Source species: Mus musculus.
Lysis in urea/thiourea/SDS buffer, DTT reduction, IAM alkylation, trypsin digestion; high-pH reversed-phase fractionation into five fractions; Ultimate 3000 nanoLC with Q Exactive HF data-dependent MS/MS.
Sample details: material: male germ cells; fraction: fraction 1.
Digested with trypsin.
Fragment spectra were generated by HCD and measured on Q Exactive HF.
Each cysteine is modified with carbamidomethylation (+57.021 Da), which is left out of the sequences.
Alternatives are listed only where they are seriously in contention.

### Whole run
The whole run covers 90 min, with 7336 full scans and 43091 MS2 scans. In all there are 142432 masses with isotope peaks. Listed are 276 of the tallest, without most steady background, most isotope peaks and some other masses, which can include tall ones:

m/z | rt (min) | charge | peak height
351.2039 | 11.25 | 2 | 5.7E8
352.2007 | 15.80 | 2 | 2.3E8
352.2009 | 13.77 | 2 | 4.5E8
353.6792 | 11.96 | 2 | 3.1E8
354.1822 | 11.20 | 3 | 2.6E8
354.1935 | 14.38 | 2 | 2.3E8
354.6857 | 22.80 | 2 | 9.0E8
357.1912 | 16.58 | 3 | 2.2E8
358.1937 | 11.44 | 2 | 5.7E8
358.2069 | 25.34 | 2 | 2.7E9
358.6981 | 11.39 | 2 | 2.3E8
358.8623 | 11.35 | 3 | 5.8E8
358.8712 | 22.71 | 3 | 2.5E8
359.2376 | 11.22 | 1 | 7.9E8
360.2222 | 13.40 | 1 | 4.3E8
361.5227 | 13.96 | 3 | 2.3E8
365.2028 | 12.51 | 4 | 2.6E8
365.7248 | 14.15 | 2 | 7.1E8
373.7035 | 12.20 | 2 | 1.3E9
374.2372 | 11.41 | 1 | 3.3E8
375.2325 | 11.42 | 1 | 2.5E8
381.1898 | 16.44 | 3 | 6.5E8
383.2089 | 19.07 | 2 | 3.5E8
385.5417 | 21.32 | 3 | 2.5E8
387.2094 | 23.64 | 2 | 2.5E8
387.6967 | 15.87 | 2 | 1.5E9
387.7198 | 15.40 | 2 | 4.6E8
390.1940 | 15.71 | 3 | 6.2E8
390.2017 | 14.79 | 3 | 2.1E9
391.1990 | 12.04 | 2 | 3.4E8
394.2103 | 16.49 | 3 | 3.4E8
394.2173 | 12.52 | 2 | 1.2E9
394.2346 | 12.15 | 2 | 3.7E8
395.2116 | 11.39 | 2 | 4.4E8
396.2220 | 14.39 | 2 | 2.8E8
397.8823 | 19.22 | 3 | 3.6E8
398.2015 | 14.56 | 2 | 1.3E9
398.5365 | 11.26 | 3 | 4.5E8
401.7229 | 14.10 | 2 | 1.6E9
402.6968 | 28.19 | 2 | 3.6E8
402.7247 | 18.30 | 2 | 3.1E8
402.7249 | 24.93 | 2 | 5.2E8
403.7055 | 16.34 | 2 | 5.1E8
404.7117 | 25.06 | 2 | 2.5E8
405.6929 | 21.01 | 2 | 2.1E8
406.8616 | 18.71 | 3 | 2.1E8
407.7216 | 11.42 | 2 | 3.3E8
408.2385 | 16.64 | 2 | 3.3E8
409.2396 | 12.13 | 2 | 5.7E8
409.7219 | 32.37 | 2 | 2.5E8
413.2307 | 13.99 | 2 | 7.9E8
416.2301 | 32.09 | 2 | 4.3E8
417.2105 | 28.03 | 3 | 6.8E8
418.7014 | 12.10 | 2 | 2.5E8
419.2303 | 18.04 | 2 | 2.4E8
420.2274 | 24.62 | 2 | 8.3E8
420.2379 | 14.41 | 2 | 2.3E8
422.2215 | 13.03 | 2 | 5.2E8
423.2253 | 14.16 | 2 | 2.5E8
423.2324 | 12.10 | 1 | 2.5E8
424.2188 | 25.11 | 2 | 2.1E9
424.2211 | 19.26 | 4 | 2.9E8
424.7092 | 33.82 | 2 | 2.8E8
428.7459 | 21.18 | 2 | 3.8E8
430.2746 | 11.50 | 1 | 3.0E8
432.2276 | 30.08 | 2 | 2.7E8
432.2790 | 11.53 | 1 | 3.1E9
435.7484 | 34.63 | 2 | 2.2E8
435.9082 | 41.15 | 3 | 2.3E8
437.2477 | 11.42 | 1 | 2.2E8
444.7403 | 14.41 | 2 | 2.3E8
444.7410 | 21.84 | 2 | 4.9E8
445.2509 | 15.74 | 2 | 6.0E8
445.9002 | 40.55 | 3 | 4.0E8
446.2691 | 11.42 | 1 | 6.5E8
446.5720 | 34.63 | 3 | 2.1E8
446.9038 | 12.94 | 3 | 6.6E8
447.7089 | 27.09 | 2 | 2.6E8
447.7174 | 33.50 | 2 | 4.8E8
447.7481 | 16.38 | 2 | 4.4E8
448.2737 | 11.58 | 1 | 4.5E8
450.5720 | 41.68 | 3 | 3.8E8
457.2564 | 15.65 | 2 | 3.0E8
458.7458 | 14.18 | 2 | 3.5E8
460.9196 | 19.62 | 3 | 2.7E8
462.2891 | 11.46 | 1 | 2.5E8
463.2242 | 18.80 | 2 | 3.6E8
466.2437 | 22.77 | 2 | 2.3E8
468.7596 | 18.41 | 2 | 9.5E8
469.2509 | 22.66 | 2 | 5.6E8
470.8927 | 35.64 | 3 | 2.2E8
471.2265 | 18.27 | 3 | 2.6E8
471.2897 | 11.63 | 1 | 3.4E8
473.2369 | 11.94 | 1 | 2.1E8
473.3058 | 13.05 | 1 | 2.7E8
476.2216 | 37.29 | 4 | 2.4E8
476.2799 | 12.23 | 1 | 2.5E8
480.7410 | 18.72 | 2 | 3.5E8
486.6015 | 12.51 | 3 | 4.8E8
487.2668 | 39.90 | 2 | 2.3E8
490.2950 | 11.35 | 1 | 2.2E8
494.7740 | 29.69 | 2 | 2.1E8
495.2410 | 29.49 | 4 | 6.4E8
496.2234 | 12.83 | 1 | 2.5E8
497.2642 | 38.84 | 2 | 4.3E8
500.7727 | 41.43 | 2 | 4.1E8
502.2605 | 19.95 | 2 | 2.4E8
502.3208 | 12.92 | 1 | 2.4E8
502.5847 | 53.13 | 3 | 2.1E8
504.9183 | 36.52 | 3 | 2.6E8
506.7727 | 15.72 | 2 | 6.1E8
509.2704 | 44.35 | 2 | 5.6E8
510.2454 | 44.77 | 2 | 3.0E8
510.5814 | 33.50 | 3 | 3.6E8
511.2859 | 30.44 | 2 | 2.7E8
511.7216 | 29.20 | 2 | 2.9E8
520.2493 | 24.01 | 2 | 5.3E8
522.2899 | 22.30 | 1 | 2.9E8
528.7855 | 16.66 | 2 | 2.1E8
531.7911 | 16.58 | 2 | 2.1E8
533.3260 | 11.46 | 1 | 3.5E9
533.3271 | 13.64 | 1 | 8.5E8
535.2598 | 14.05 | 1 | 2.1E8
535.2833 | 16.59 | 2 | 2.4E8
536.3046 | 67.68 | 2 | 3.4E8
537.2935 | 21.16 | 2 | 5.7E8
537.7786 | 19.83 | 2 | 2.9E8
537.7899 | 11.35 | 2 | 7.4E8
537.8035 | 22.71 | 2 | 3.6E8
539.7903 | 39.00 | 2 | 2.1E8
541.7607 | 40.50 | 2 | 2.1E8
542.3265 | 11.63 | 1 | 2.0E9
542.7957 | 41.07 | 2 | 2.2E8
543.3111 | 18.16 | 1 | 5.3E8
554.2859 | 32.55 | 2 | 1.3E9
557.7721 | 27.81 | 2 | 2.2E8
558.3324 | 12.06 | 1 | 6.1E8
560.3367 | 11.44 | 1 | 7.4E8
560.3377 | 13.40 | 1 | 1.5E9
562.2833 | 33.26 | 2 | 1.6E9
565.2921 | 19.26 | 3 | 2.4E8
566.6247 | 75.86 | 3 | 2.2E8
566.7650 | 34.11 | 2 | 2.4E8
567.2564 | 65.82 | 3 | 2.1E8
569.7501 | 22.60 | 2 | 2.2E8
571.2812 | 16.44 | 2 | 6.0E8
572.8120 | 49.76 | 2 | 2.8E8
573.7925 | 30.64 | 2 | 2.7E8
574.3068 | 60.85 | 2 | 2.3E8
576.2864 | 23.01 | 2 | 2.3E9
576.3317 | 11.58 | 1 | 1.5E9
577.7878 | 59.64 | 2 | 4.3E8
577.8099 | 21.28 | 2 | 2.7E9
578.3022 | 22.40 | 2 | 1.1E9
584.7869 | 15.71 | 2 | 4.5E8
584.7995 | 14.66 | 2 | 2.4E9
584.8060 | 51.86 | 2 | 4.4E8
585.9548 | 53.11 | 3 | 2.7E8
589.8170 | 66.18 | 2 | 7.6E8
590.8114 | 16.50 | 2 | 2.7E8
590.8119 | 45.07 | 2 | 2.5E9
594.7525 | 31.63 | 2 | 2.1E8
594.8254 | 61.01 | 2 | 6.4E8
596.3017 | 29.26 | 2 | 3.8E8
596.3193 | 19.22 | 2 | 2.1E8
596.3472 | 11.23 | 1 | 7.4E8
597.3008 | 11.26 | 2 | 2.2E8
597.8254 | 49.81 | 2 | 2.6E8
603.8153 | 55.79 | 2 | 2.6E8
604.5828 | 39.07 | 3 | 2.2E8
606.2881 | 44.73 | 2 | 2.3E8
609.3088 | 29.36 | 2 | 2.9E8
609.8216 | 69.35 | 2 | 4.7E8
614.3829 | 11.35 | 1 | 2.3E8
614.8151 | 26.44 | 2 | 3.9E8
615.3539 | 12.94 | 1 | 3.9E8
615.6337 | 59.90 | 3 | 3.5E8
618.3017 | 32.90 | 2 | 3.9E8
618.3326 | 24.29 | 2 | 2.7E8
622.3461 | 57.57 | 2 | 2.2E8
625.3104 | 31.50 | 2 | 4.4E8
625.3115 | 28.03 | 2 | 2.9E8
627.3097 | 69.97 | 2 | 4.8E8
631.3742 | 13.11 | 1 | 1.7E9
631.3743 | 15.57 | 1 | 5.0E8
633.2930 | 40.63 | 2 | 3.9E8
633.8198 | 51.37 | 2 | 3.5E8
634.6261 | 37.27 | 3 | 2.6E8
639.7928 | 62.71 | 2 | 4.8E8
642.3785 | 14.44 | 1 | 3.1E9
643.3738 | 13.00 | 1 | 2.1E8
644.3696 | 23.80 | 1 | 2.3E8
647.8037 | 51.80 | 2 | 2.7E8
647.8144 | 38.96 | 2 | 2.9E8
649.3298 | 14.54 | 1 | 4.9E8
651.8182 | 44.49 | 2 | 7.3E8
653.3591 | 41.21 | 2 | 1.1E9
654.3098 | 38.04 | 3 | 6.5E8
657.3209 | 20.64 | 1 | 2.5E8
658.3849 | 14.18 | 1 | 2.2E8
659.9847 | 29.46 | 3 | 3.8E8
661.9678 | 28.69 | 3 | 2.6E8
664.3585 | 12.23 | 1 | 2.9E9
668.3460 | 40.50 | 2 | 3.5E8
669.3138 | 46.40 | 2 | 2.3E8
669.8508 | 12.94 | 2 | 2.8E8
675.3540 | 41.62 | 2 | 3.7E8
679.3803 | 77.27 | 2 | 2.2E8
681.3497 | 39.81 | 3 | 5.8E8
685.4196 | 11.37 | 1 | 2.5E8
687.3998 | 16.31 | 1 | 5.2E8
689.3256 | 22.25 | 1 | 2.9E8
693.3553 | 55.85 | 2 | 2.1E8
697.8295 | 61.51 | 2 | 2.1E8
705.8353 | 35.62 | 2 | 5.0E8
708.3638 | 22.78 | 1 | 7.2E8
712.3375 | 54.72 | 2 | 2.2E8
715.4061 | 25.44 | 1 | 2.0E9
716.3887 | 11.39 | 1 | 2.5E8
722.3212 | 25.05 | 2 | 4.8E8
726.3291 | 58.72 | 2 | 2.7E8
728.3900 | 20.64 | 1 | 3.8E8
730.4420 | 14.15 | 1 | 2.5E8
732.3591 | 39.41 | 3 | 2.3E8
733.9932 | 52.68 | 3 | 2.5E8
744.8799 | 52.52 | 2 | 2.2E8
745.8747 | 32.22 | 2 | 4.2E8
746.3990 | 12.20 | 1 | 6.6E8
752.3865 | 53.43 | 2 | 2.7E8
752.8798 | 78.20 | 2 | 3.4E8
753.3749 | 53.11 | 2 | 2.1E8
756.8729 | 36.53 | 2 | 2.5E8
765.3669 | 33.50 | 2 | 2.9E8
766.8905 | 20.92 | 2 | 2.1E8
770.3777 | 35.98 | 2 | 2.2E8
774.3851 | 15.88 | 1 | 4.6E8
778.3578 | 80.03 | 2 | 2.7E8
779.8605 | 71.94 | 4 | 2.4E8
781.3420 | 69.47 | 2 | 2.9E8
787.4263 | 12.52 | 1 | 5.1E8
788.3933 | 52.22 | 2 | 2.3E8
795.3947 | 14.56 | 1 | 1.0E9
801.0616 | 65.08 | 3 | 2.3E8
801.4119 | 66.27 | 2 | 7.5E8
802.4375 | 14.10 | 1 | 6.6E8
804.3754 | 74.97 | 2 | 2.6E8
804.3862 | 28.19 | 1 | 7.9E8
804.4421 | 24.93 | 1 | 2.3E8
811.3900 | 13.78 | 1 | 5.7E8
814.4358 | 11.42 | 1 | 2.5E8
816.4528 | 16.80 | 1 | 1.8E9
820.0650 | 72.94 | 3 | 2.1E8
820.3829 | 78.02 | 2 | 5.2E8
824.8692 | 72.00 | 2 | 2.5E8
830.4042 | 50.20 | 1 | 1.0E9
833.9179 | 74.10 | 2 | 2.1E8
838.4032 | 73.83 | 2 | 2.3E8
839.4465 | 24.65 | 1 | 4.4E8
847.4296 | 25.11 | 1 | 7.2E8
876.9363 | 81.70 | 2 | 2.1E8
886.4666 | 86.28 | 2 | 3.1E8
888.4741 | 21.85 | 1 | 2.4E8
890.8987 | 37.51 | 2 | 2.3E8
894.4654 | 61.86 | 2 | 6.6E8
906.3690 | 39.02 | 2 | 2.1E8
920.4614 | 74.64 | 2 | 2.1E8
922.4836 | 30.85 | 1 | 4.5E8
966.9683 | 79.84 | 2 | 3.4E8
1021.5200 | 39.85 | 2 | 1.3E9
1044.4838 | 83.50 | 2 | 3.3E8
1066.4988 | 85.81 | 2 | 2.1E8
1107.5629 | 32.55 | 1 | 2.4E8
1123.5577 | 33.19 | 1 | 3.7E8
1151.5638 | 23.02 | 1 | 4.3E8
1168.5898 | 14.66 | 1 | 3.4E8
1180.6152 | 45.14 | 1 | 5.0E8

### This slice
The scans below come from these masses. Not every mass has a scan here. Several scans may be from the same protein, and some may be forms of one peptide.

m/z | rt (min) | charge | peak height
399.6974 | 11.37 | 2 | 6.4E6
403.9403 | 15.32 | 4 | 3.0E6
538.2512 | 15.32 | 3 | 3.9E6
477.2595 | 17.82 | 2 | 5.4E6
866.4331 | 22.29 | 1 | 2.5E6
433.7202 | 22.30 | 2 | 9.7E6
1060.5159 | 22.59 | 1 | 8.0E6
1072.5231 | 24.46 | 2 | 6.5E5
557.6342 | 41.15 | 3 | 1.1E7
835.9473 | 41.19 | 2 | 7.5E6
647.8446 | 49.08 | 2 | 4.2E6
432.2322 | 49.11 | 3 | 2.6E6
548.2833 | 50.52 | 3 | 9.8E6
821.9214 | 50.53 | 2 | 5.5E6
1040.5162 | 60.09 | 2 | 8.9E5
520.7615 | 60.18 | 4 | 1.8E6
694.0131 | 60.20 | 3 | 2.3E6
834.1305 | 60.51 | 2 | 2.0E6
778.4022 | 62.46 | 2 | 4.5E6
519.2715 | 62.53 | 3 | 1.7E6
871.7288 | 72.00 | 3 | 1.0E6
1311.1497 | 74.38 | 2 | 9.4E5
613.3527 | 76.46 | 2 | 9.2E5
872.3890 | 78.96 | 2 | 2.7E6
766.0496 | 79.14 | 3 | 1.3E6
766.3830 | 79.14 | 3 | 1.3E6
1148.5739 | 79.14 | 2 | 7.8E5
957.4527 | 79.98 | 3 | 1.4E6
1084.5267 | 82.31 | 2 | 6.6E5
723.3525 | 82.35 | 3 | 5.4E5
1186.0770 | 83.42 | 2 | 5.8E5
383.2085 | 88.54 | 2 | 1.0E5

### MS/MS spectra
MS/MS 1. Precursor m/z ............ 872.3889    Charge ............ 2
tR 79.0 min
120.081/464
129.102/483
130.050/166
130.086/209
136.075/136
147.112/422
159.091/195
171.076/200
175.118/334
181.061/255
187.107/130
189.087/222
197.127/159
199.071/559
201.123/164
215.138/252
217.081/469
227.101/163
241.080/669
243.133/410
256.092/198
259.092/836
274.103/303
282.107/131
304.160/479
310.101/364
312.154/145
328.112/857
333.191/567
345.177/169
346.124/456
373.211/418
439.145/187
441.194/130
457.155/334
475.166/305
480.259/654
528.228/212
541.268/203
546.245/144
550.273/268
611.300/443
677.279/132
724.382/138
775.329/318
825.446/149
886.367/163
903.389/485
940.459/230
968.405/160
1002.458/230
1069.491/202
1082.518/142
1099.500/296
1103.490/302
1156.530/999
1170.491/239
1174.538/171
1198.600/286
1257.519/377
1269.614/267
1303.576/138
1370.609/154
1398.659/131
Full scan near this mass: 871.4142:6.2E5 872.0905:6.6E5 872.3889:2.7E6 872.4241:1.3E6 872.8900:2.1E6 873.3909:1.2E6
ID: ESEEISEDTLMFWK
Posterior probability: 99%
Ion assignments: immonium F = 120.081, y1-H2O = 129.102, y1-NH3 = 130.086, y1 = 147.112, immonium W = 159.091, a2 = 189.087, internal TL-H2O = 197.127, b2-H2O = 199.071, internal IS = 201.123, internal TL = 215.138, b2 = 217.081, internal EE-H2O = 241.080, internal EI = 243.133, internal EE = 259.092, b3-H2O = 328.112, y2 = 333.191, b3 = 346.124, b4-H2O = 457.155, b4 = 475.166, y3 = 480.259, y4 = 611.300, y5 = 724.382, y7 = 940.459, y8 = 1069.491, y9 = 1156.530, y10 = 1269.614, y11 = 1398.659

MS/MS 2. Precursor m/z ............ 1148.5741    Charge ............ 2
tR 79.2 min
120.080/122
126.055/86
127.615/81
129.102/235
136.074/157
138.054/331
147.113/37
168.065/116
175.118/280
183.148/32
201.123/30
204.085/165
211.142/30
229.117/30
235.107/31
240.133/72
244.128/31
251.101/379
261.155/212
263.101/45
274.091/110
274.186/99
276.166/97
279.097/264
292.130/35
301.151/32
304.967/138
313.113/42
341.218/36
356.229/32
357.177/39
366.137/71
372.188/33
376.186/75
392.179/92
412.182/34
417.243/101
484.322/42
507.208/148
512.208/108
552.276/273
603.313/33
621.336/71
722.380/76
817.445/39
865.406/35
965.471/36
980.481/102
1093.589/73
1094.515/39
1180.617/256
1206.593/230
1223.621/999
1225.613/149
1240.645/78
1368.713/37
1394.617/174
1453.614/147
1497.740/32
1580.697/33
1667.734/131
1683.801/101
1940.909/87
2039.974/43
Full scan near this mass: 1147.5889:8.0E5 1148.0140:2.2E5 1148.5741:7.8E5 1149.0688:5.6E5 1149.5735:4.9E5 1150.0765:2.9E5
ID: KQVEQGEEQFLYTLADLER
Posterior probability: 99%
Ion assignments: immonium F = 120.080, immonium Y = 136.074, y1 = 175.118, b2-NH3 = 240.133, b3 = 356.229, internal QVE = 357.177, y3 = 417.243, internal QFLY = 552.276, y5 = 603.313, y7 = 817.445, y8 = 980.481, y9 = 1093.589, y10-NH3 = 1223.621, y10 = 1240.645, y11 = 1368.713, y12 = 1497.740, y14 = 1683.801, y16 = 1940.909, y17 = 2039.974

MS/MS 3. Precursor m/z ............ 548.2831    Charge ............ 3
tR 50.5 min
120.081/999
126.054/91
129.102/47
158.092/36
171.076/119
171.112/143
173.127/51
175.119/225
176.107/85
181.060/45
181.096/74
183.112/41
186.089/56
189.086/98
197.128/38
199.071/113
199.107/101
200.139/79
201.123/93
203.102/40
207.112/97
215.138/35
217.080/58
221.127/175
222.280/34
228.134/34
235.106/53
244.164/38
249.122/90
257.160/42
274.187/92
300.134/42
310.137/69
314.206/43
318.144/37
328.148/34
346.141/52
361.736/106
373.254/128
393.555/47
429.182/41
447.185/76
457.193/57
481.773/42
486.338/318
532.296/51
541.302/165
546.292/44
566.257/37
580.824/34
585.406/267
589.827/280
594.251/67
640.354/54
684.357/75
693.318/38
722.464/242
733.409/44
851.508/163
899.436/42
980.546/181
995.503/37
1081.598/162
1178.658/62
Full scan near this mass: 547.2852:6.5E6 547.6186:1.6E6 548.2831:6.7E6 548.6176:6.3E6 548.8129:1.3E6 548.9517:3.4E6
ID: ESFTPTEEHVLVVR
Posterior probability: 99%
Ion assignments: immonium F = 120.081, y1-NH3 = 158.092, internal TP-CO = 171.112, y1 = 175.119, internal TP-H2O = 181.096, a2 = 189.086, b2-H2O = 199.071, internal TP = 199.107, internal SF-CO = 207.112, b2 = 217.080, internal FT-CO = 221.127, internal SF = 235.106, internal FT = 249.122, y2-NH3 = 257.160, y2 = 274.187, internal PTE-H2O = 310.137, internal PTE = 328.148, b3-H2O = 346.141, y6++ = 361.736, y3 = 373.254, b4-H2O = 447.185, internal PTEE = 457.193, y8-H2O++ = 481.773, y4 = 486.338, y9-H2O++ = 532.296, y9++ = 541.302, y10-H2O++ = 580.824, y5 = 585.406, y10++ = 589.827, internal PTEEH = 594.251, y11++ = 640.354, internal PTEEHV = 693.318, y6 = 722.464, y7 = 851.508, y8 = 980.546, y9 = 1081.598, y10 = 1178.658

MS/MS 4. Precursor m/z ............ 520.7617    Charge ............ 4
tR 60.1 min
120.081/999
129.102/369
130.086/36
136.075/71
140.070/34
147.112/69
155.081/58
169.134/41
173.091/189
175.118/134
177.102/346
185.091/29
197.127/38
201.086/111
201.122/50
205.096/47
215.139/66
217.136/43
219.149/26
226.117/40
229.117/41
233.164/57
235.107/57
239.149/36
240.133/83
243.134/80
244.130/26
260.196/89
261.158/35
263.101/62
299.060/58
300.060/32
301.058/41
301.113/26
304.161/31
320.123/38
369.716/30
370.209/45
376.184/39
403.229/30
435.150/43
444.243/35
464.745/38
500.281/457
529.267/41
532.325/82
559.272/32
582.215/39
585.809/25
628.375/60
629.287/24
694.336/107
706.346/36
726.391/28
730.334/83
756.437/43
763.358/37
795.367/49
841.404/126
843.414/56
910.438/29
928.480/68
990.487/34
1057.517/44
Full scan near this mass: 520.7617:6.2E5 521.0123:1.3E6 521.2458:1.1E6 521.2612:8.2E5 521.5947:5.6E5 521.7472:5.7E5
ID: GFSDKLDFLEGDQKPVER
Posterior probability: 99%
Ion assignments: immonium F = 120.081, internal PV-CO = 169.134, y1 = 175.118, a2 = 177.102, internal PV = 197.127, internal LD-CO = 201.122, b2 = 205.096, internal LE-CO = 215.139, internal LD = 229.117, internal FL-CO = 233.164, internal FS = 235.107, internal LE = 243.134, internal DK = 244.130, internal FL = 261.158, internal DF = 263.101, internal GDQ = 301.113, y2 = 304.161, y6-H2O++ = 369.716, y6-NH3++ = 370.209, internal LDF = 376.184, y3 = 403.229, internal SDKL = 444.243, y8++ = 464.745, y4 = 500.281, y9++ = 529.267, y10++ = 585.809, y5 = 628.375, y6 = 756.437, b7 = 763.358, y8 = 928.480, y9 = 1057.517

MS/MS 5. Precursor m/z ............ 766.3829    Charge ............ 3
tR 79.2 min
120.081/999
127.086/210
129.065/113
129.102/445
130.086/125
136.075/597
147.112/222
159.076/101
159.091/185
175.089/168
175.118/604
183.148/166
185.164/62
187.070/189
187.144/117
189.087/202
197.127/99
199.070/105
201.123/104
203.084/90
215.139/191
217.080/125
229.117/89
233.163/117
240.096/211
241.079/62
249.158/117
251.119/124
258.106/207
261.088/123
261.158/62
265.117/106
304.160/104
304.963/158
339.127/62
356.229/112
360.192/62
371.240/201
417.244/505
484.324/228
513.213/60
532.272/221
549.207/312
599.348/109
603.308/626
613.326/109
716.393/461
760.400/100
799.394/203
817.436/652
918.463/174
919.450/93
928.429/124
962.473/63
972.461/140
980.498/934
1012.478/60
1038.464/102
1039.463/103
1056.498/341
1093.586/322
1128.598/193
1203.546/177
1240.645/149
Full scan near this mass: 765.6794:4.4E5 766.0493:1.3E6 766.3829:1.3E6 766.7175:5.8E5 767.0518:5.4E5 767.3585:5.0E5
ID: KQVEQGEEQFLYTLADLER picked at isotope +1
Posterior probability: 99%
Ion assignments: b2-H2O++ = 120.081, immonium Y = 136.075, internal GE-CO = 159.076, y1 = 175.118, internal GE = 187.070, internal TL-CO = 187.144, internal TL-H2O = 197.127, internal VE-CO = 201.123, internal TL = 215.139, internal VE = 229.117, internal FL-CO = 233.163, internal EQ-H2O = 240.096, internal EQ = 258.106, internal FL = 261.158, internal YT = 265.117, y2 = 304.160, b3 = 356.229, y3 = 417.244, y4 = 532.272, y5 = 603.308, b5 = 613.326, y6 = 716.393, b7 = 799.394, y7 = 817.436, b8 = 928.429, y8 = 980.498, b9-NH3 = 1039.463, b9 = 1056.498, y9 = 1093.586, b10 = 1203.546, y10 = 1240.645

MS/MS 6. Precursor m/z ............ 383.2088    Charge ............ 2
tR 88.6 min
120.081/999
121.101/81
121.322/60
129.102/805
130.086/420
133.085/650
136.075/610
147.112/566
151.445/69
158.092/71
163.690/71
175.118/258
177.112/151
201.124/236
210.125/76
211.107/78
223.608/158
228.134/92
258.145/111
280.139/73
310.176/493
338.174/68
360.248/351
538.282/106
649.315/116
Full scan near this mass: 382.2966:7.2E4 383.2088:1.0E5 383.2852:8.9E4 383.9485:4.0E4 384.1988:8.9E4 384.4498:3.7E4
ID: no peptide assigned

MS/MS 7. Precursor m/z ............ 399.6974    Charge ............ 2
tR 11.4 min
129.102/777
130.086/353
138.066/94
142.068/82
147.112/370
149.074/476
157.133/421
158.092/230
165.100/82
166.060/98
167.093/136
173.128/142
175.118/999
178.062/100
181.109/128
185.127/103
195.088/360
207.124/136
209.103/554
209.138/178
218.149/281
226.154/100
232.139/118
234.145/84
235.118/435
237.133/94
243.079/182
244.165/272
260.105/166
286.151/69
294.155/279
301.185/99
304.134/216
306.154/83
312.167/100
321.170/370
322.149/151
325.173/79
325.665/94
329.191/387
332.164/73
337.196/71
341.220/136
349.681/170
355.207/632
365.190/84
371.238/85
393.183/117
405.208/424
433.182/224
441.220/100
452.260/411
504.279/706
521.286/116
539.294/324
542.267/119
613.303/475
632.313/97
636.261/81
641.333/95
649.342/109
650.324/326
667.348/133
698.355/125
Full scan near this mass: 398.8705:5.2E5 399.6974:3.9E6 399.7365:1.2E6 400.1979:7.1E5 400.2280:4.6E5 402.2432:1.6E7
ID: MQSPHAK
Posterior probability: 99%
Ion assignments: y1-H2O = 129.102, y1-NH3 = 130.086, y1 = 147.112, y2 = 218.149, b2-NH3 = 243.079, b2 = 260.105, internal PHA = 306.154, internal SPH = 322.149, y6-H2O++ = 325.173, y6-NH3++ = 325.665, y3-H2O = 337.196, y3 = 355.207, y4 = 452.260, y5-H2O = 521.286, y5 = 539.294, y6-H2O = 649.342, y6-NH3 = 650.324, y6 = 667.348

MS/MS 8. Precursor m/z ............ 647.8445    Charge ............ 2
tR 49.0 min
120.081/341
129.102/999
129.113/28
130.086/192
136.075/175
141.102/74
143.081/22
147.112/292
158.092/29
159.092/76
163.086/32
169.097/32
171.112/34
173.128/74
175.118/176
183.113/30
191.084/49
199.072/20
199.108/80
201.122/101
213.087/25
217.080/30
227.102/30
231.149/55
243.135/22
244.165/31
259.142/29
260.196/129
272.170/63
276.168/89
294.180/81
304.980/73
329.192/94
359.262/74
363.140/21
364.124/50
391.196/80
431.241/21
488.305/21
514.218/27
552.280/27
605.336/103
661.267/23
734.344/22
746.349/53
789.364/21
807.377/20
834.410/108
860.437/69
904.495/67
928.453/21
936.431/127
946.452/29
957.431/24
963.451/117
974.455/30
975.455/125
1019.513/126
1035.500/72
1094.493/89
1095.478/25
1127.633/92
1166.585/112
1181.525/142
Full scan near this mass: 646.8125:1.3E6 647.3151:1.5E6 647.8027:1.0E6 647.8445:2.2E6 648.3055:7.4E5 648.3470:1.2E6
ID: KFDSESLEVLK
Posterior probability: 99%
Ion assignments: immonium F = 120.081, y1-H2O = 129.102, y1-NH3 = 130.086, y1 = 147.112, b2-NH3 = 259.142, y2 = 260.196, b2 = 276.168, y3 = 359.262, b3 = 391.196, y4 = 488.305, b7-H2O = 789.364, b7 = 807.377, y8 = 904.495, b8 = 936.431, y9 = 1019.513, b9 = 1035.500, y10 = 1166.585

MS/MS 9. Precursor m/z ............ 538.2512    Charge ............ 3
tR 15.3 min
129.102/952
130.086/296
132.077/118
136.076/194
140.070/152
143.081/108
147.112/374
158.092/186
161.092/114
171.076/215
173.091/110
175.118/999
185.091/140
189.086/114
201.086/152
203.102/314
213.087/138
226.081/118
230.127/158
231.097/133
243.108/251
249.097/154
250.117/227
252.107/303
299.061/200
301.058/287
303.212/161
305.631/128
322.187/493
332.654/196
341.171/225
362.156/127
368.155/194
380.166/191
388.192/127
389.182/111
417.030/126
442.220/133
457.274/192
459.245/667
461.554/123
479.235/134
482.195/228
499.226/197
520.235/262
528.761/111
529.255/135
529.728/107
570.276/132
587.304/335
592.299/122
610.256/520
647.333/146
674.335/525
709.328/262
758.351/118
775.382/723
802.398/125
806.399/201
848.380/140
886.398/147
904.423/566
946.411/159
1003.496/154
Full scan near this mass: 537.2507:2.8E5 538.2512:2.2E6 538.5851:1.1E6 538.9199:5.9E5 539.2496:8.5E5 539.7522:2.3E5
ID: TEHNQVETSQHFR
Posterior probability: 99%
Ion assignments: y1-NH3 = 158.092, internal TS-CO = 161.092, internal TS-H2O = 171.076, y1 = 175.118, internal TS = 189.086, a2 = 203.102, b2-H2O = 213.087, y3++ = 230.127, b2 = 231.097, internal NQ = 243.108, internal HN = 252.107, b5++ = 305.631, y2 = 322.187, b3 = 368.155, internal HNQ = 380.166, y6++ = 388.192, y3-NH3 = 442.220, y3 = 459.245, y11+++ = 461.554, internal HNQV = 479.235, b4 = 482.195, y4-NH3 = 570.276, y4 = 587.304, b5 = 610.256, y5 = 674.335, b6 = 709.328, y6-NH3 = 758.351, y6 = 775.382, y7 = 904.423, y8 = 1003.496

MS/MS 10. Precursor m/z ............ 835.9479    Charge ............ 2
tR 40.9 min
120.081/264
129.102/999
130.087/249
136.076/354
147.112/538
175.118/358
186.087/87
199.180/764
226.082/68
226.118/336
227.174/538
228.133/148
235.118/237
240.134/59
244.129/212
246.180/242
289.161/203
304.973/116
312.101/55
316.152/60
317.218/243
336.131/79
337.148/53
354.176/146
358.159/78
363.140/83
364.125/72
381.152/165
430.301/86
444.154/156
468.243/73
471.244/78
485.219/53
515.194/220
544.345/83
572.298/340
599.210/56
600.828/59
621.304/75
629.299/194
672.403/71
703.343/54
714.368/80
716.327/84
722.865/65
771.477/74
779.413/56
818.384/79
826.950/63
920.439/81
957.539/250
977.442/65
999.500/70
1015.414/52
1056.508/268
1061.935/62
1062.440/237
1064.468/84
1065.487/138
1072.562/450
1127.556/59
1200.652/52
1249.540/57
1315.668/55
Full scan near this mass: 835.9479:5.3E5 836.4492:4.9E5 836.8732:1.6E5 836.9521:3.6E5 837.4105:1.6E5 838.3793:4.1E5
ID: LLEDKN(deam)GEVQNLAVK
Posterior probability: 99%
Ion assignments: y1-H2O = 129.102, y1-NH3 = 130.087, y1 = 147.112, a2 = 199.180, b2 = 227.174, y2 = 246.180, y3 = 317.218, internal LED = 358.159, y4 = 430.301, b4 = 471.244, y5 = 544.345, y11++ = 600.828, b11++ = 621.304, y6 = 672.403, b6 = 714.368, y13++ = 722.865, y7 = 771.477, y14++ = 779.413, p-H2O++ = 826.950, y9 = 957.539, b9 = 999.500, y10 = 1072.562, b10 = 1127.556, y11 = 1200.652, y12 = 1315.668

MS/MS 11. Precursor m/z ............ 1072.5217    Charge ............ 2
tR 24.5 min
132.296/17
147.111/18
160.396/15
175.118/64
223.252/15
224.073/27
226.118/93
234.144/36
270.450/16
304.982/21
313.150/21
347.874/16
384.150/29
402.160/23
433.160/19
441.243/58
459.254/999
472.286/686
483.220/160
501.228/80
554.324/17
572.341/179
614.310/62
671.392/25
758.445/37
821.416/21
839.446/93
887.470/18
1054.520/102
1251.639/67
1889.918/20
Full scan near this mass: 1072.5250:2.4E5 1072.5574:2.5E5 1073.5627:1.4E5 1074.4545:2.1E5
ID: unidentified

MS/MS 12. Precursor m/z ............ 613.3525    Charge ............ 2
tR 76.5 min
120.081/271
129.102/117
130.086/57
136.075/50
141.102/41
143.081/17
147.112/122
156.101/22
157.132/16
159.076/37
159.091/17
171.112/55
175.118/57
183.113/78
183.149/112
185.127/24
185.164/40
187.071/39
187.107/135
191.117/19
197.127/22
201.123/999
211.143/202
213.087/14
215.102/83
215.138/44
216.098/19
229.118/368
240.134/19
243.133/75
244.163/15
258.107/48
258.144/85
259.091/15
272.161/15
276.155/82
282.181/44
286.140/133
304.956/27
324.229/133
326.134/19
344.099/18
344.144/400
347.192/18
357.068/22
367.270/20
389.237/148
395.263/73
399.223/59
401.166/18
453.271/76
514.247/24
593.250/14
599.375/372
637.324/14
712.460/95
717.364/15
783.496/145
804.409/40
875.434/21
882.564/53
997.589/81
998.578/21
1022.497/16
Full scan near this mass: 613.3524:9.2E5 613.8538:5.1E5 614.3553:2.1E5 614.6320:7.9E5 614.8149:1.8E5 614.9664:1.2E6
ID: DLDVALPIIEK
Posterior probability: 99%
Ion assignments: y1-H2O = 129.102, y1-NH3 = 130.086, y1 = 147.112, internal AL-CO = 157.132, internal VA = 171.112, internal LP-CO = 183.149, internal AL = 185.127, internal DV-CO = 187.107, a2 = 201.123, internal LP = 211.143, internal DV = 215.102, internal IE-CO = 215.138, b2 = 229.118, internal IE = 243.133, y2-H2O = 258.144, y2 = 276.155, internal ALP = 282.181, internal DVA = 286.140, internal LPI = 324.229, b3-H2O = 326.134, b3 = 344.144, y3 = 389.237, internal ALPI = 395.263, internal LDVA = 399.223, internal PIIE = 453.271, b5 = 514.247, y5 = 599.375, y6 = 712.460, y7 = 783.496, y8 = 882.564, y9 = 997.589

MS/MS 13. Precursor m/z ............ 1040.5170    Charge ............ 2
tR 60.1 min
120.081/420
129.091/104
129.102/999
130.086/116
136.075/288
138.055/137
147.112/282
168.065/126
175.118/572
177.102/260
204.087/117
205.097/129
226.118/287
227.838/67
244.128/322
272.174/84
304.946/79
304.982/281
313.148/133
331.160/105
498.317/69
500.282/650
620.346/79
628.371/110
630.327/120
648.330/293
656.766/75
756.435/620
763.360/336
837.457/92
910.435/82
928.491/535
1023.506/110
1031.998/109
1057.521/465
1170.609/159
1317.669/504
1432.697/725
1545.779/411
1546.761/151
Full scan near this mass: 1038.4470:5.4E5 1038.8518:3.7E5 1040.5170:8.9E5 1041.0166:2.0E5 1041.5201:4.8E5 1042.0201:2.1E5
Same neutral mass as scan 4, in a different charge state and at about the same time. Recurring here: that scan's b2, b7, y1, y4, y5, y6, y8 and y9.
ID: GFSDKLDFLEGDQKPVER
Posterior probability: 99%
Ion assignments: immonium F = 120.081, y1 = 175.118, a2 = 177.102, b2 = 205.097, internal DK = 244.128, internal SDK-H2O = 313.148, internal SDK = 331.160, y4 = 500.282, y5 = 628.371, b6-H2O = 630.327, b6 = 648.330, y6 = 756.435, b7 = 763.360, y14++ = 837.457, b8 = 910.435, y8 = 928.491, b9 = 1023.506, p-NH3++ = 1031.998, y9 = 1057.521, y10 = 1170.609, y11 = 1317.669, y12 = 1432.697, y13 = 1545.779

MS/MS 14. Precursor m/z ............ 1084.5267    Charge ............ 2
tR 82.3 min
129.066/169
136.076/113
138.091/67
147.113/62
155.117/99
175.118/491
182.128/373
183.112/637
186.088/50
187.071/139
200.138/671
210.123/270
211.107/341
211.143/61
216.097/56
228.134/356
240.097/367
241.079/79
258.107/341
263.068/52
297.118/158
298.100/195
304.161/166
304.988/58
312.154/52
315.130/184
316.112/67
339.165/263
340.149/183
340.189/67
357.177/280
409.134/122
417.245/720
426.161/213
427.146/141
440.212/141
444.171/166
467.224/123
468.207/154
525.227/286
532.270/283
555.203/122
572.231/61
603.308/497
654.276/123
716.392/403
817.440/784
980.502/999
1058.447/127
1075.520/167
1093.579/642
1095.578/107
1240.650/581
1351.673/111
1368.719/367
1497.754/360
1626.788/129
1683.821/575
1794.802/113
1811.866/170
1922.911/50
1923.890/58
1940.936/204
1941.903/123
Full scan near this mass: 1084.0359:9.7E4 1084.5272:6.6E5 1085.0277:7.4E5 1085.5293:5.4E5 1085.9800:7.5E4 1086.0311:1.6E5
Compared with scan 2, the neutral mass is about 128.09 Da lighter. The peaks in common include that scan's y7, y8, y9, y10, y11, y12, y14 and y16. Moved by the same mass: scan 2's b3 to 228.134 (b2 here).
ID: QVEQGEEQFLYTLADLER
Posterior probability: 99%
Ion assignments: immonium Y = 136.076, y1 = 175.118, internal QG = 186.088, internal GE = 187.071, a2 = 200.138, b2-H2O = 210.123, b2-NH3 = 211.107, b2 = 228.134, internal EQ-H2O = 240.097, internal EQ = 258.107, internal EQG-H2O = 297.118, internal GEE-H2O = 298.100, y2 = 304.161, internal EQG = 315.130, internal GEE = 316.112, b3-H2O = 339.165, b3-NH3 = 340.149, b3 = 357.177, y3 = 417.245, internal EQGE = 444.171, b4-H2O = 467.224, b4-NH3 = 468.207, b5-NH3 = 525.227, y4 = 532.270, y5 = 603.308, b6-NH3 = 654.276, y6 = 716.392, y7 = 817.440, y8 = 980.502, b9-NH3 = 1058.447, p-H2O++ = 1075.520, y9 = 1093.579, y10 = 1240.650, y11-NH3 = 1351.673, y11 = 1368.719, y12 = 1497.754, y13 = 1626.788, y14 = 1683.821, y15 = 1811.866, y16-H2O = 1922.911, y16-NH3 = 1923.890, y16 = 1940.936

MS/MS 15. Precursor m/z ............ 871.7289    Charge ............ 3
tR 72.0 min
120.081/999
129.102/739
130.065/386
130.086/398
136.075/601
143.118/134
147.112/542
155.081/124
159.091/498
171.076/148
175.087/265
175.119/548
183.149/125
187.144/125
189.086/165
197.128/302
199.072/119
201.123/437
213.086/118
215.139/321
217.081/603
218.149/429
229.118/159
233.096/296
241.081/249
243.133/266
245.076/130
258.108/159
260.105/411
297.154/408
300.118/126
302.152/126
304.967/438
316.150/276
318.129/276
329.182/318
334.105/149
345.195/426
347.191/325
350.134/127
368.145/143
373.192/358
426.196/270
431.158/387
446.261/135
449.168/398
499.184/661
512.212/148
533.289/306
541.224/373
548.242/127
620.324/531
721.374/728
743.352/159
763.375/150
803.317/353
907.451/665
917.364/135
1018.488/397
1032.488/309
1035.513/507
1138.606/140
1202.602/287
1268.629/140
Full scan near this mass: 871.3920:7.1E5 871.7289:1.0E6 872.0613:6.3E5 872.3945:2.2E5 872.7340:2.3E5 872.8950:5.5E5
ID: MTSEVPAQEDFDGGIQWTSSVEAK picked at isotope +1
Posterior probability: 99%
Ion assignments: immonium F = 120.081, y1-H2O = 129.102, y1-NH3 = 130.086, y1 = 147.112, immonium W = 159.091, internal TS-H2O = 171.076, internal TS = 189.086, internal VP = 197.128, internal SE-H2O = 199.072, y2-NH3 = 201.123, internal SE = 217.081, y2 = 218.149, internal EV = 229.118, b2 = 233.096, internal ED = 245.076, internal QE = 258.108, internal PAQ = 297.154, internal TSE-H2O = 300.118, y6-NH3++ = 302.152, internal SEV = 316.150, internal TSE = 318.129, y3-H2O = 329.182, y3 = 347.191, internal PAQE = 426.196, b4-H2O = 431.158, y4 = 446.261, b4 = 449.168, y5 = 533.289, internal PAQED = 541.224, b5 = 548.242, y6 = 620.324, y7 = 721.374, y8 = 907.451, y9-NH3 = 1018.488, y9 = 1035.513

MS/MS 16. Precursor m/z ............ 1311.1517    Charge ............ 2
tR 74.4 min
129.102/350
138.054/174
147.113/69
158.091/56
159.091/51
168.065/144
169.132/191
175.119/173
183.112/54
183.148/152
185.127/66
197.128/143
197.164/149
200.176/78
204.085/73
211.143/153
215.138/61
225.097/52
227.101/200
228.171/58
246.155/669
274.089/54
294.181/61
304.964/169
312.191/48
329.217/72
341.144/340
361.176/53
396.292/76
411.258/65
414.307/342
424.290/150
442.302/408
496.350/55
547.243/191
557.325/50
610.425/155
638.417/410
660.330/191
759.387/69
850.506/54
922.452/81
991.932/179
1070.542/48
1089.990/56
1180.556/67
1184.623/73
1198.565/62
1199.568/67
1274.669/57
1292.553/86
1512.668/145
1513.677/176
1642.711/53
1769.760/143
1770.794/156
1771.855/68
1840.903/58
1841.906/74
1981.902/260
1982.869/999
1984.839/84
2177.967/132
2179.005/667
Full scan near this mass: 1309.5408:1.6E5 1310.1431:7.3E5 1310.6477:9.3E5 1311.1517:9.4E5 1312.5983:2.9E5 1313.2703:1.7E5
ID: KVTLPVPDQEGQ(deam)EEFYVLGEDAR picked at isotope +1
Posterior probability: 85%
Ion assignments: y1-NH3 = 158.091, internal PV-CO = 169.132, y1 = 175.119, internal PV = 197.128, a2 = 200.176, b2-NH3 = 211.143, internal TL = 215.138, b2 = 228.171, y2 = 246.155, internal PVP = 294.181, b3-NH3 = 312.191, b3 = 329.217, internal PDQ = 341.144, y3 = 361.176, internal VTLP = 411.258, a4 = 414.307, b4-H2O = 424.290, b4 = 442.302, y5 = 547.243, a6 = 610.425, b6 = 638.417, y6 = 660.330, y7 = 759.387, b8 = 850.506, y8 = 922.452, y17++ = 991.932, y19++ = 1089.990, y10-H2O = 1180.556, y10 = 1198.565, y10 isotope = 1199.568, y13 = 1513.677, y14 = 1642.711, y15 = 1770.794, y17 = 1982.869, y19 = 2179.005

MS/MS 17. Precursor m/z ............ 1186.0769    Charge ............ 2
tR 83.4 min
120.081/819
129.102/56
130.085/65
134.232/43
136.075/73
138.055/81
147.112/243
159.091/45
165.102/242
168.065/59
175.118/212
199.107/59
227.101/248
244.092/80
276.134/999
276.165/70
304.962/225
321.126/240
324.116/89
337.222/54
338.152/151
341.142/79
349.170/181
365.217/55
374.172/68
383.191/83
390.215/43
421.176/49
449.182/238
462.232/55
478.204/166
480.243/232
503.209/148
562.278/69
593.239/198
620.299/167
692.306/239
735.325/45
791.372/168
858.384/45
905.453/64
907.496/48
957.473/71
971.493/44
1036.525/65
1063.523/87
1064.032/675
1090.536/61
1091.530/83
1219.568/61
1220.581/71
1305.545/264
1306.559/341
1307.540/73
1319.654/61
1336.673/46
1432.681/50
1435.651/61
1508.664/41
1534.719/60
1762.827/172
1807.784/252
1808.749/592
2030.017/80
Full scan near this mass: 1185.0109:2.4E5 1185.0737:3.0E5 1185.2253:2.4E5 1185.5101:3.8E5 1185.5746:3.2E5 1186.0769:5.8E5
ID: QDPPGIDLTNVEWLVVDESDK picked at isotope +2
Posterior probability: 80%
Lower-ranked matches: QDPPGIDLTN(deam)VEWLVVDESDK picked at isotope +1, 20%
Either deamidation, or the instrument picked a heavier isotope.
Ion assignments, taking the likeliest candidate: y1-H2O = 129.102, y1-NH3 = 130.085, y1 = 147.112, immonium W = 159.091, b2 = 244.092, b3-NH3 = 324.116, b3 = 341.142, y3 = 349.170, b4-NH3 = 421.176, y4 = 478.204, y5 = 593.239, y6 = 692.306, y7 = 791.372, y17-H2O++ = 957.473, y19++ = 1063.523, y19++ isotope = 1064.032, y9 = 1090.536, y9 isotope = 1091.530, y10 = 1219.568, y10 isotope = 1220.581, y12 = 1432.681

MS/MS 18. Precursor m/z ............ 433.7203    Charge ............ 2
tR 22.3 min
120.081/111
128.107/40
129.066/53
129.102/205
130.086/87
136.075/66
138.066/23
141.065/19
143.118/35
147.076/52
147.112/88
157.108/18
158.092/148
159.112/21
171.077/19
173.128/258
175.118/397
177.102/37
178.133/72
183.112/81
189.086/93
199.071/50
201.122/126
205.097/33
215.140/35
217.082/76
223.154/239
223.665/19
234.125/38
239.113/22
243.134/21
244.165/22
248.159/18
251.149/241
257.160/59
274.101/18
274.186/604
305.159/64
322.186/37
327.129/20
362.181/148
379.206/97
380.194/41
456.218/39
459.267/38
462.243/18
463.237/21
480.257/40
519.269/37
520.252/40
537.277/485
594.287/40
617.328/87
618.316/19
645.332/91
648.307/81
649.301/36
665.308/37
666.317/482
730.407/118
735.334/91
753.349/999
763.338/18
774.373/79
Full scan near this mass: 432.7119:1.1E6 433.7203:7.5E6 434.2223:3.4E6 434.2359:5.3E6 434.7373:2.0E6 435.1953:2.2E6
ID: ISEGTGFR
Posterior probability: 99%
Ion assignments: immonium F = 120.081, y1-H2O = 157.108, y1-NH3 = 158.092, a2 = 173.128, y1 = 175.118, internal GF-CO = 177.102, b2-H2O = 183.112, internal SE-CO = 189.086, internal SE-H2O = 199.071, b2 = 201.122, internal GF = 205.097, internal SE = 217.082, internal SEG = 274.101, y2-NH3 = 305.159, y2 = 322.186, y3-NH3 = 362.181, y3 = 379.206, y4-H2O = 462.243, y4 = 480.257, y5-H2O = 519.269, y5-NH3 = 520.252, y5 = 537.277, y6-H2O = 648.307, y6 = 666.317, y7-H2O = 735.334, y7 = 753.349

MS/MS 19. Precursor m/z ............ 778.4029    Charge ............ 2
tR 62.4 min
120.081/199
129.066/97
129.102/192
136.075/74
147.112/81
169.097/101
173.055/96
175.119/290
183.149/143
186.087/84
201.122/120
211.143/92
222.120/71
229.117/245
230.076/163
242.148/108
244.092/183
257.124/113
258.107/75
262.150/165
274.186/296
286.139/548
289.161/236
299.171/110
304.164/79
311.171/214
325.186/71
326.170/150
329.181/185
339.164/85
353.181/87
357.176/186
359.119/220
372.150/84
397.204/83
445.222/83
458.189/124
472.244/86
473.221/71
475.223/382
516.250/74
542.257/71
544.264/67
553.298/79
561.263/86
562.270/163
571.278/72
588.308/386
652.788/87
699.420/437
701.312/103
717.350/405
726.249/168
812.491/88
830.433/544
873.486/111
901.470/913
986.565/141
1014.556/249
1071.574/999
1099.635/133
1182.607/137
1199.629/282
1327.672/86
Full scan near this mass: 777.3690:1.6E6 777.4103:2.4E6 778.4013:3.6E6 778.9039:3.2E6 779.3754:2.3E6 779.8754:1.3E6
ID: LDGAQGLALEIGENR
Posterior probability: 99%
Ion assignments: internal GA = 129.066, internal DG = 173.055, y1 = 175.119, internal QG = 186.087, a2 = 201.122, b2 = 229.117, internal GLA = 242.148, internal EN = 244.092, internal GAQ = 257.124, b3 = 286.139, y2 = 289.161, internal QGL = 299.171, a4 = 329.181, b4-H2O = 339.164, b4 = 357.176, internal DGAQ = 372.150, y4 = 475.223, b6 = 542.257, y5-NH3 = 571.278, y5 = 588.308, y6 = 717.350, y7 = 830.433, y8 = 901.470, y9 = 1014.556, y10 = 1071.574, y11-NH3 = 1182.607, y11 = 1199.629

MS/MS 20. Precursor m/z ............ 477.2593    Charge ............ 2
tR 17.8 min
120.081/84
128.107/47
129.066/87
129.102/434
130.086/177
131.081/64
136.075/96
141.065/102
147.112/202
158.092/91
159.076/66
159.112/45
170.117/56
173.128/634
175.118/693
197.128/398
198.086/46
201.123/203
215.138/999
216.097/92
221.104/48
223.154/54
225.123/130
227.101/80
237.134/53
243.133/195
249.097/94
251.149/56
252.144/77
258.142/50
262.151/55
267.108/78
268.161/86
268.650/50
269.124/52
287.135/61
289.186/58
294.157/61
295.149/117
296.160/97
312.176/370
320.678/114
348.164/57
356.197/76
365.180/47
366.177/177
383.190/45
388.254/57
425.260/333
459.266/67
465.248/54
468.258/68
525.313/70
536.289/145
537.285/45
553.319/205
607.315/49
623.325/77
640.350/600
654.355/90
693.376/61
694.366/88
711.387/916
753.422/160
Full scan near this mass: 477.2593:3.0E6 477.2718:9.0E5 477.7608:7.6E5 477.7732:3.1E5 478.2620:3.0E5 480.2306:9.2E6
ID: ELASQIHR
Posterior probability: 99%
Ion assignments: internal AS-CO = 131.081, internal AS-H2O = 141.065, y1-NH3 = 158.092, internal AS = 159.076, y1 = 175.118, internal SQ-H2O = 198.086, a2 = 215.138, internal SQ = 216.097, internal IH-CO = 223.154, b2-H2O = 225.123, b2 = 243.133, internal IH = 251.149, y4-NH3++ = 268.650, internal ASQ-H2O = 269.124, internal ASQ = 287.135, y2-NH3 = 295.149, b3-H2O = 296.160, y2 = 312.176, y5++ = 320.678, y6++ = 356.197, b4-H2O = 383.190, y3 = 425.260, p-H2O++ = 468.258, y4-NH3 = 536.289, y4 = 553.319, y5-NH3 = 623.325, y5 = 640.350, y6-H2O = 693.376, y6-NH3 = 694.366, y6 = 711.387

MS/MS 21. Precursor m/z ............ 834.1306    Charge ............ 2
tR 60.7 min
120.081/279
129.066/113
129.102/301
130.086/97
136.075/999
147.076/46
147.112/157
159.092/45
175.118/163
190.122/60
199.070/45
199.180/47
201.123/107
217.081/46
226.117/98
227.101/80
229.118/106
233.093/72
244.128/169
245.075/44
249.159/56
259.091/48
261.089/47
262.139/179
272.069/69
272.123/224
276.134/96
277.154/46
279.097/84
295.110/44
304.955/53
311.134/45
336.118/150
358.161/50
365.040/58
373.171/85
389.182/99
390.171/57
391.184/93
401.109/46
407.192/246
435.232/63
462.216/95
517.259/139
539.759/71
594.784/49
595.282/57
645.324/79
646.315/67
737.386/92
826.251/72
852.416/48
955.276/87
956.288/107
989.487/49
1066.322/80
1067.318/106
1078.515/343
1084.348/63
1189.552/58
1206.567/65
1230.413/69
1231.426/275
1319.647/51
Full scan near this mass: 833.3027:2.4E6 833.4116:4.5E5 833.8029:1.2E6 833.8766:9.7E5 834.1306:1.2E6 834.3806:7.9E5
ID: no peptide assigned

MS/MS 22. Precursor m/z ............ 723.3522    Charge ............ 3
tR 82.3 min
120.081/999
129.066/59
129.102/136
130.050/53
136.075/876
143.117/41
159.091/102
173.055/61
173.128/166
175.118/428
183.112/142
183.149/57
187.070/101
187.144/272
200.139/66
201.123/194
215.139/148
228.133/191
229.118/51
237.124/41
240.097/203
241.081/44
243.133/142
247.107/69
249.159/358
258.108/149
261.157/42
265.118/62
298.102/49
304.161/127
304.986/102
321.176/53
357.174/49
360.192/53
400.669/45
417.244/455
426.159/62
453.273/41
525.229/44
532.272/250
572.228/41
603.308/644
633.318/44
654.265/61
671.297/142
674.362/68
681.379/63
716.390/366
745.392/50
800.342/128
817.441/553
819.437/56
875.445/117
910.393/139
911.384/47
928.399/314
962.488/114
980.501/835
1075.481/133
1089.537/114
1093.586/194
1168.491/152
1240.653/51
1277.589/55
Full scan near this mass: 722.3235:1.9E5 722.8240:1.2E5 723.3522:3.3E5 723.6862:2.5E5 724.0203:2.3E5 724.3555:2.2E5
The same neutral mass as scan 14, in a different charge state and at about the same time. The peaks in common include that scan's y3, y4, y5, y6, y7, y8, y9 and y10.
ID: QVEQGEEQFLYTLADLER
Posterior probability: 99%
Ion assignments: immonium F = 120.081, immonium Y = 136.075, y1 = 175.118, internal GE = 187.070, internal TL-CO = 187.144, a2 = 200.139, internal VE-CO = 201.123, internal TL = 215.139, b2 = 228.133, internal VE = 229.118, internal YT-CO = 237.124, internal EQ-H2O = 240.097, internal LE = 243.133, internal YT-H2O = 247.107, internal EQ = 258.108, internal FL = 261.157, internal YT = 265.118, y2 = 304.161, b3 = 357.174, y3 = 417.244, b5-NH3 = 525.229, y4 = 532.272, y5 = 603.308, b6-NH3 = 654.265, b6 = 671.297, y6 = 716.390, b7 = 800.342, y7 = 817.441, b8-H2O = 910.393, b8 = 928.399, y8-H2O = 962.488, y8 = 980.501, y9 = 1093.586, y10 = 1240.653

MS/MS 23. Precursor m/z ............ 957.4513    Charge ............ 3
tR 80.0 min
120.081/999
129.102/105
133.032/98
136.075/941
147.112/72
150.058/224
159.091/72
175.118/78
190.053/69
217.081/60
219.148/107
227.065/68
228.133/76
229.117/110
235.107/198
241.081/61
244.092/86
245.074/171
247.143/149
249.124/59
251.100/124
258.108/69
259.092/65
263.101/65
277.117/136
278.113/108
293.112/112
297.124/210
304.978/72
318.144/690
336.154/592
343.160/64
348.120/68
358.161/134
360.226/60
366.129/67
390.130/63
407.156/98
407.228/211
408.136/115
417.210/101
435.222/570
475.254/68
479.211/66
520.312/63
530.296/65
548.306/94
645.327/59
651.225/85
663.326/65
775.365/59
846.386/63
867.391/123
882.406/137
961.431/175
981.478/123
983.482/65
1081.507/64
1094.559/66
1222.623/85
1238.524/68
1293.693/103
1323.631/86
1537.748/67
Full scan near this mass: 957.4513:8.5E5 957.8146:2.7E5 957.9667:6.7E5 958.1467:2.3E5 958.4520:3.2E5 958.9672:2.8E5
ID: QTQEELETMEISEVQLVYNSSHFK picked at isotope +1
Posterior probability: 80%
Ion assignments: immonium F = 120.081, y1-H2O = 129.102, immonium Y = 136.075, y1 = 147.112, y7 = 882.406, y8 = 981.478, y9 = 1094.559, y10 = 1222.623, y13 = 1537.748

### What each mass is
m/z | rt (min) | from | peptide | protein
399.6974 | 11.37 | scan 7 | MQSPHAK | Smpd4
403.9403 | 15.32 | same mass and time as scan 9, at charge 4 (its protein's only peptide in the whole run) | TEHNQVETSQHFR | Tmpo (rests on one peptide)
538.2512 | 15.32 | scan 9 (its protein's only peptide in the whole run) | TEHNQVETSQHFR | Tmpo (rests on one peptide)
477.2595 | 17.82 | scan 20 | ELASQIHR | Ddx52
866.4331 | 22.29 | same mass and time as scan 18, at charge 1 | ISEGTGFR | Ddx52
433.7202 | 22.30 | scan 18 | ISEGTGFR | Ddx52
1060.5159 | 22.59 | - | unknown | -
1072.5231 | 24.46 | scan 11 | unknown | -
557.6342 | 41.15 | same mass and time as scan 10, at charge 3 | LLEDKN(deam)GEVQNLAVK | Cand1
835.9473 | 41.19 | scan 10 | LLEDKN(deam)GEVQNLAVK | Cand1
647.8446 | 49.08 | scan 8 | KFDSESLEVLK | Ddx52
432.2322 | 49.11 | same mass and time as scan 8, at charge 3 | KFDSESLEVLK | Ddx52
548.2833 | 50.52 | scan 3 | ESFTPTEEHVLVVR | Smpd4
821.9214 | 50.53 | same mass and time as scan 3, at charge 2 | ESFTPTEEHVLVVR | Smpd4
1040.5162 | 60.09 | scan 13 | GFSDKLDFLEGDQKPVER | Ebna1bp2
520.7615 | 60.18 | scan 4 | GFSDKLDFLEGDQKPVER | Ebna1bp2
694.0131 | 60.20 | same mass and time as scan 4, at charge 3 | GFSDKLDFLEGDQKPVER | Ebna1bp2
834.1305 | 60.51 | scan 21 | unknown | -
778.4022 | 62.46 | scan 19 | LDGAQGLALEIGENR | Pih1d1
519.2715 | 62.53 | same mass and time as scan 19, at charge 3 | LDGAQGLALEIGENR | Pih1d1
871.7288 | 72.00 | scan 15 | MTSEVPAQEDFDGGIQWTSSVEAK picked at isotope +1 | Ddx52
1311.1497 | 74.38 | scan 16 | KVTLPVPDQEGQ(deam)EEFYVLGEDAR picked at isotope +1 | Ubxn6
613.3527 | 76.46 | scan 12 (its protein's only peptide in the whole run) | DLDVALPIIEK | Tatdn3 (rests on one peptide)
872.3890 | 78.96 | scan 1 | ESEEISEDTLMFWK | Gmeb1
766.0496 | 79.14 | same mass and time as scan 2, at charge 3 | KQVEQGEEQFLYTLADLER | Gmeb1
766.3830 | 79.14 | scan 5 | KQVEQGEEQFLYTLADLER picked at isotope +1 | Gmeb1
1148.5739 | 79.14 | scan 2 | KQVEQGEEQFLYTLADLER | Gmeb1
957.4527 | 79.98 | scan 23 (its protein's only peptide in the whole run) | QTQEELETMEISEVQLVYNSSHFK picked at isotope +1 (uncertain) | Vps8, if the peptide is right (rests on one peptide)
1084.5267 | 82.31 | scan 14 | QVEQGEEQFLYTLADLER | Gmeb1
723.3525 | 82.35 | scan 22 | QVEQGEEQFLYTLADLER | Gmeb1
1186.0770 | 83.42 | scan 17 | QDPPGIDLTNVEWLVVDESDK picked at isotope +2 (uncertain) | Ddx52
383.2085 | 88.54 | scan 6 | unknown | -

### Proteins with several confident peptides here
- Scans 1, 2, 5, 14 and 22: 3 peptides of Glucocorticoid modulatory element-binding protein 1 (Gmeb1, Q9JL60). These scans cover residues 238-251 and 316-334 of its 562 residues.
- Scans 3 and 7: 2 peptides of Sphingomyelin phosphodiesterase 4 (Smpd4, Q6ZPR5). These scans cover residues 281-287 and 317-330 of its 823 residues.
- Scans 8, 15, 17, 18 and 20: 5 peptides of Probable ATP-dependent RNA helicase DDX52 (Ddx52, Q8K301). These scans cover residues 34-44, 93-116, 246-253, 258-265 and 303-323 of its 598 residues.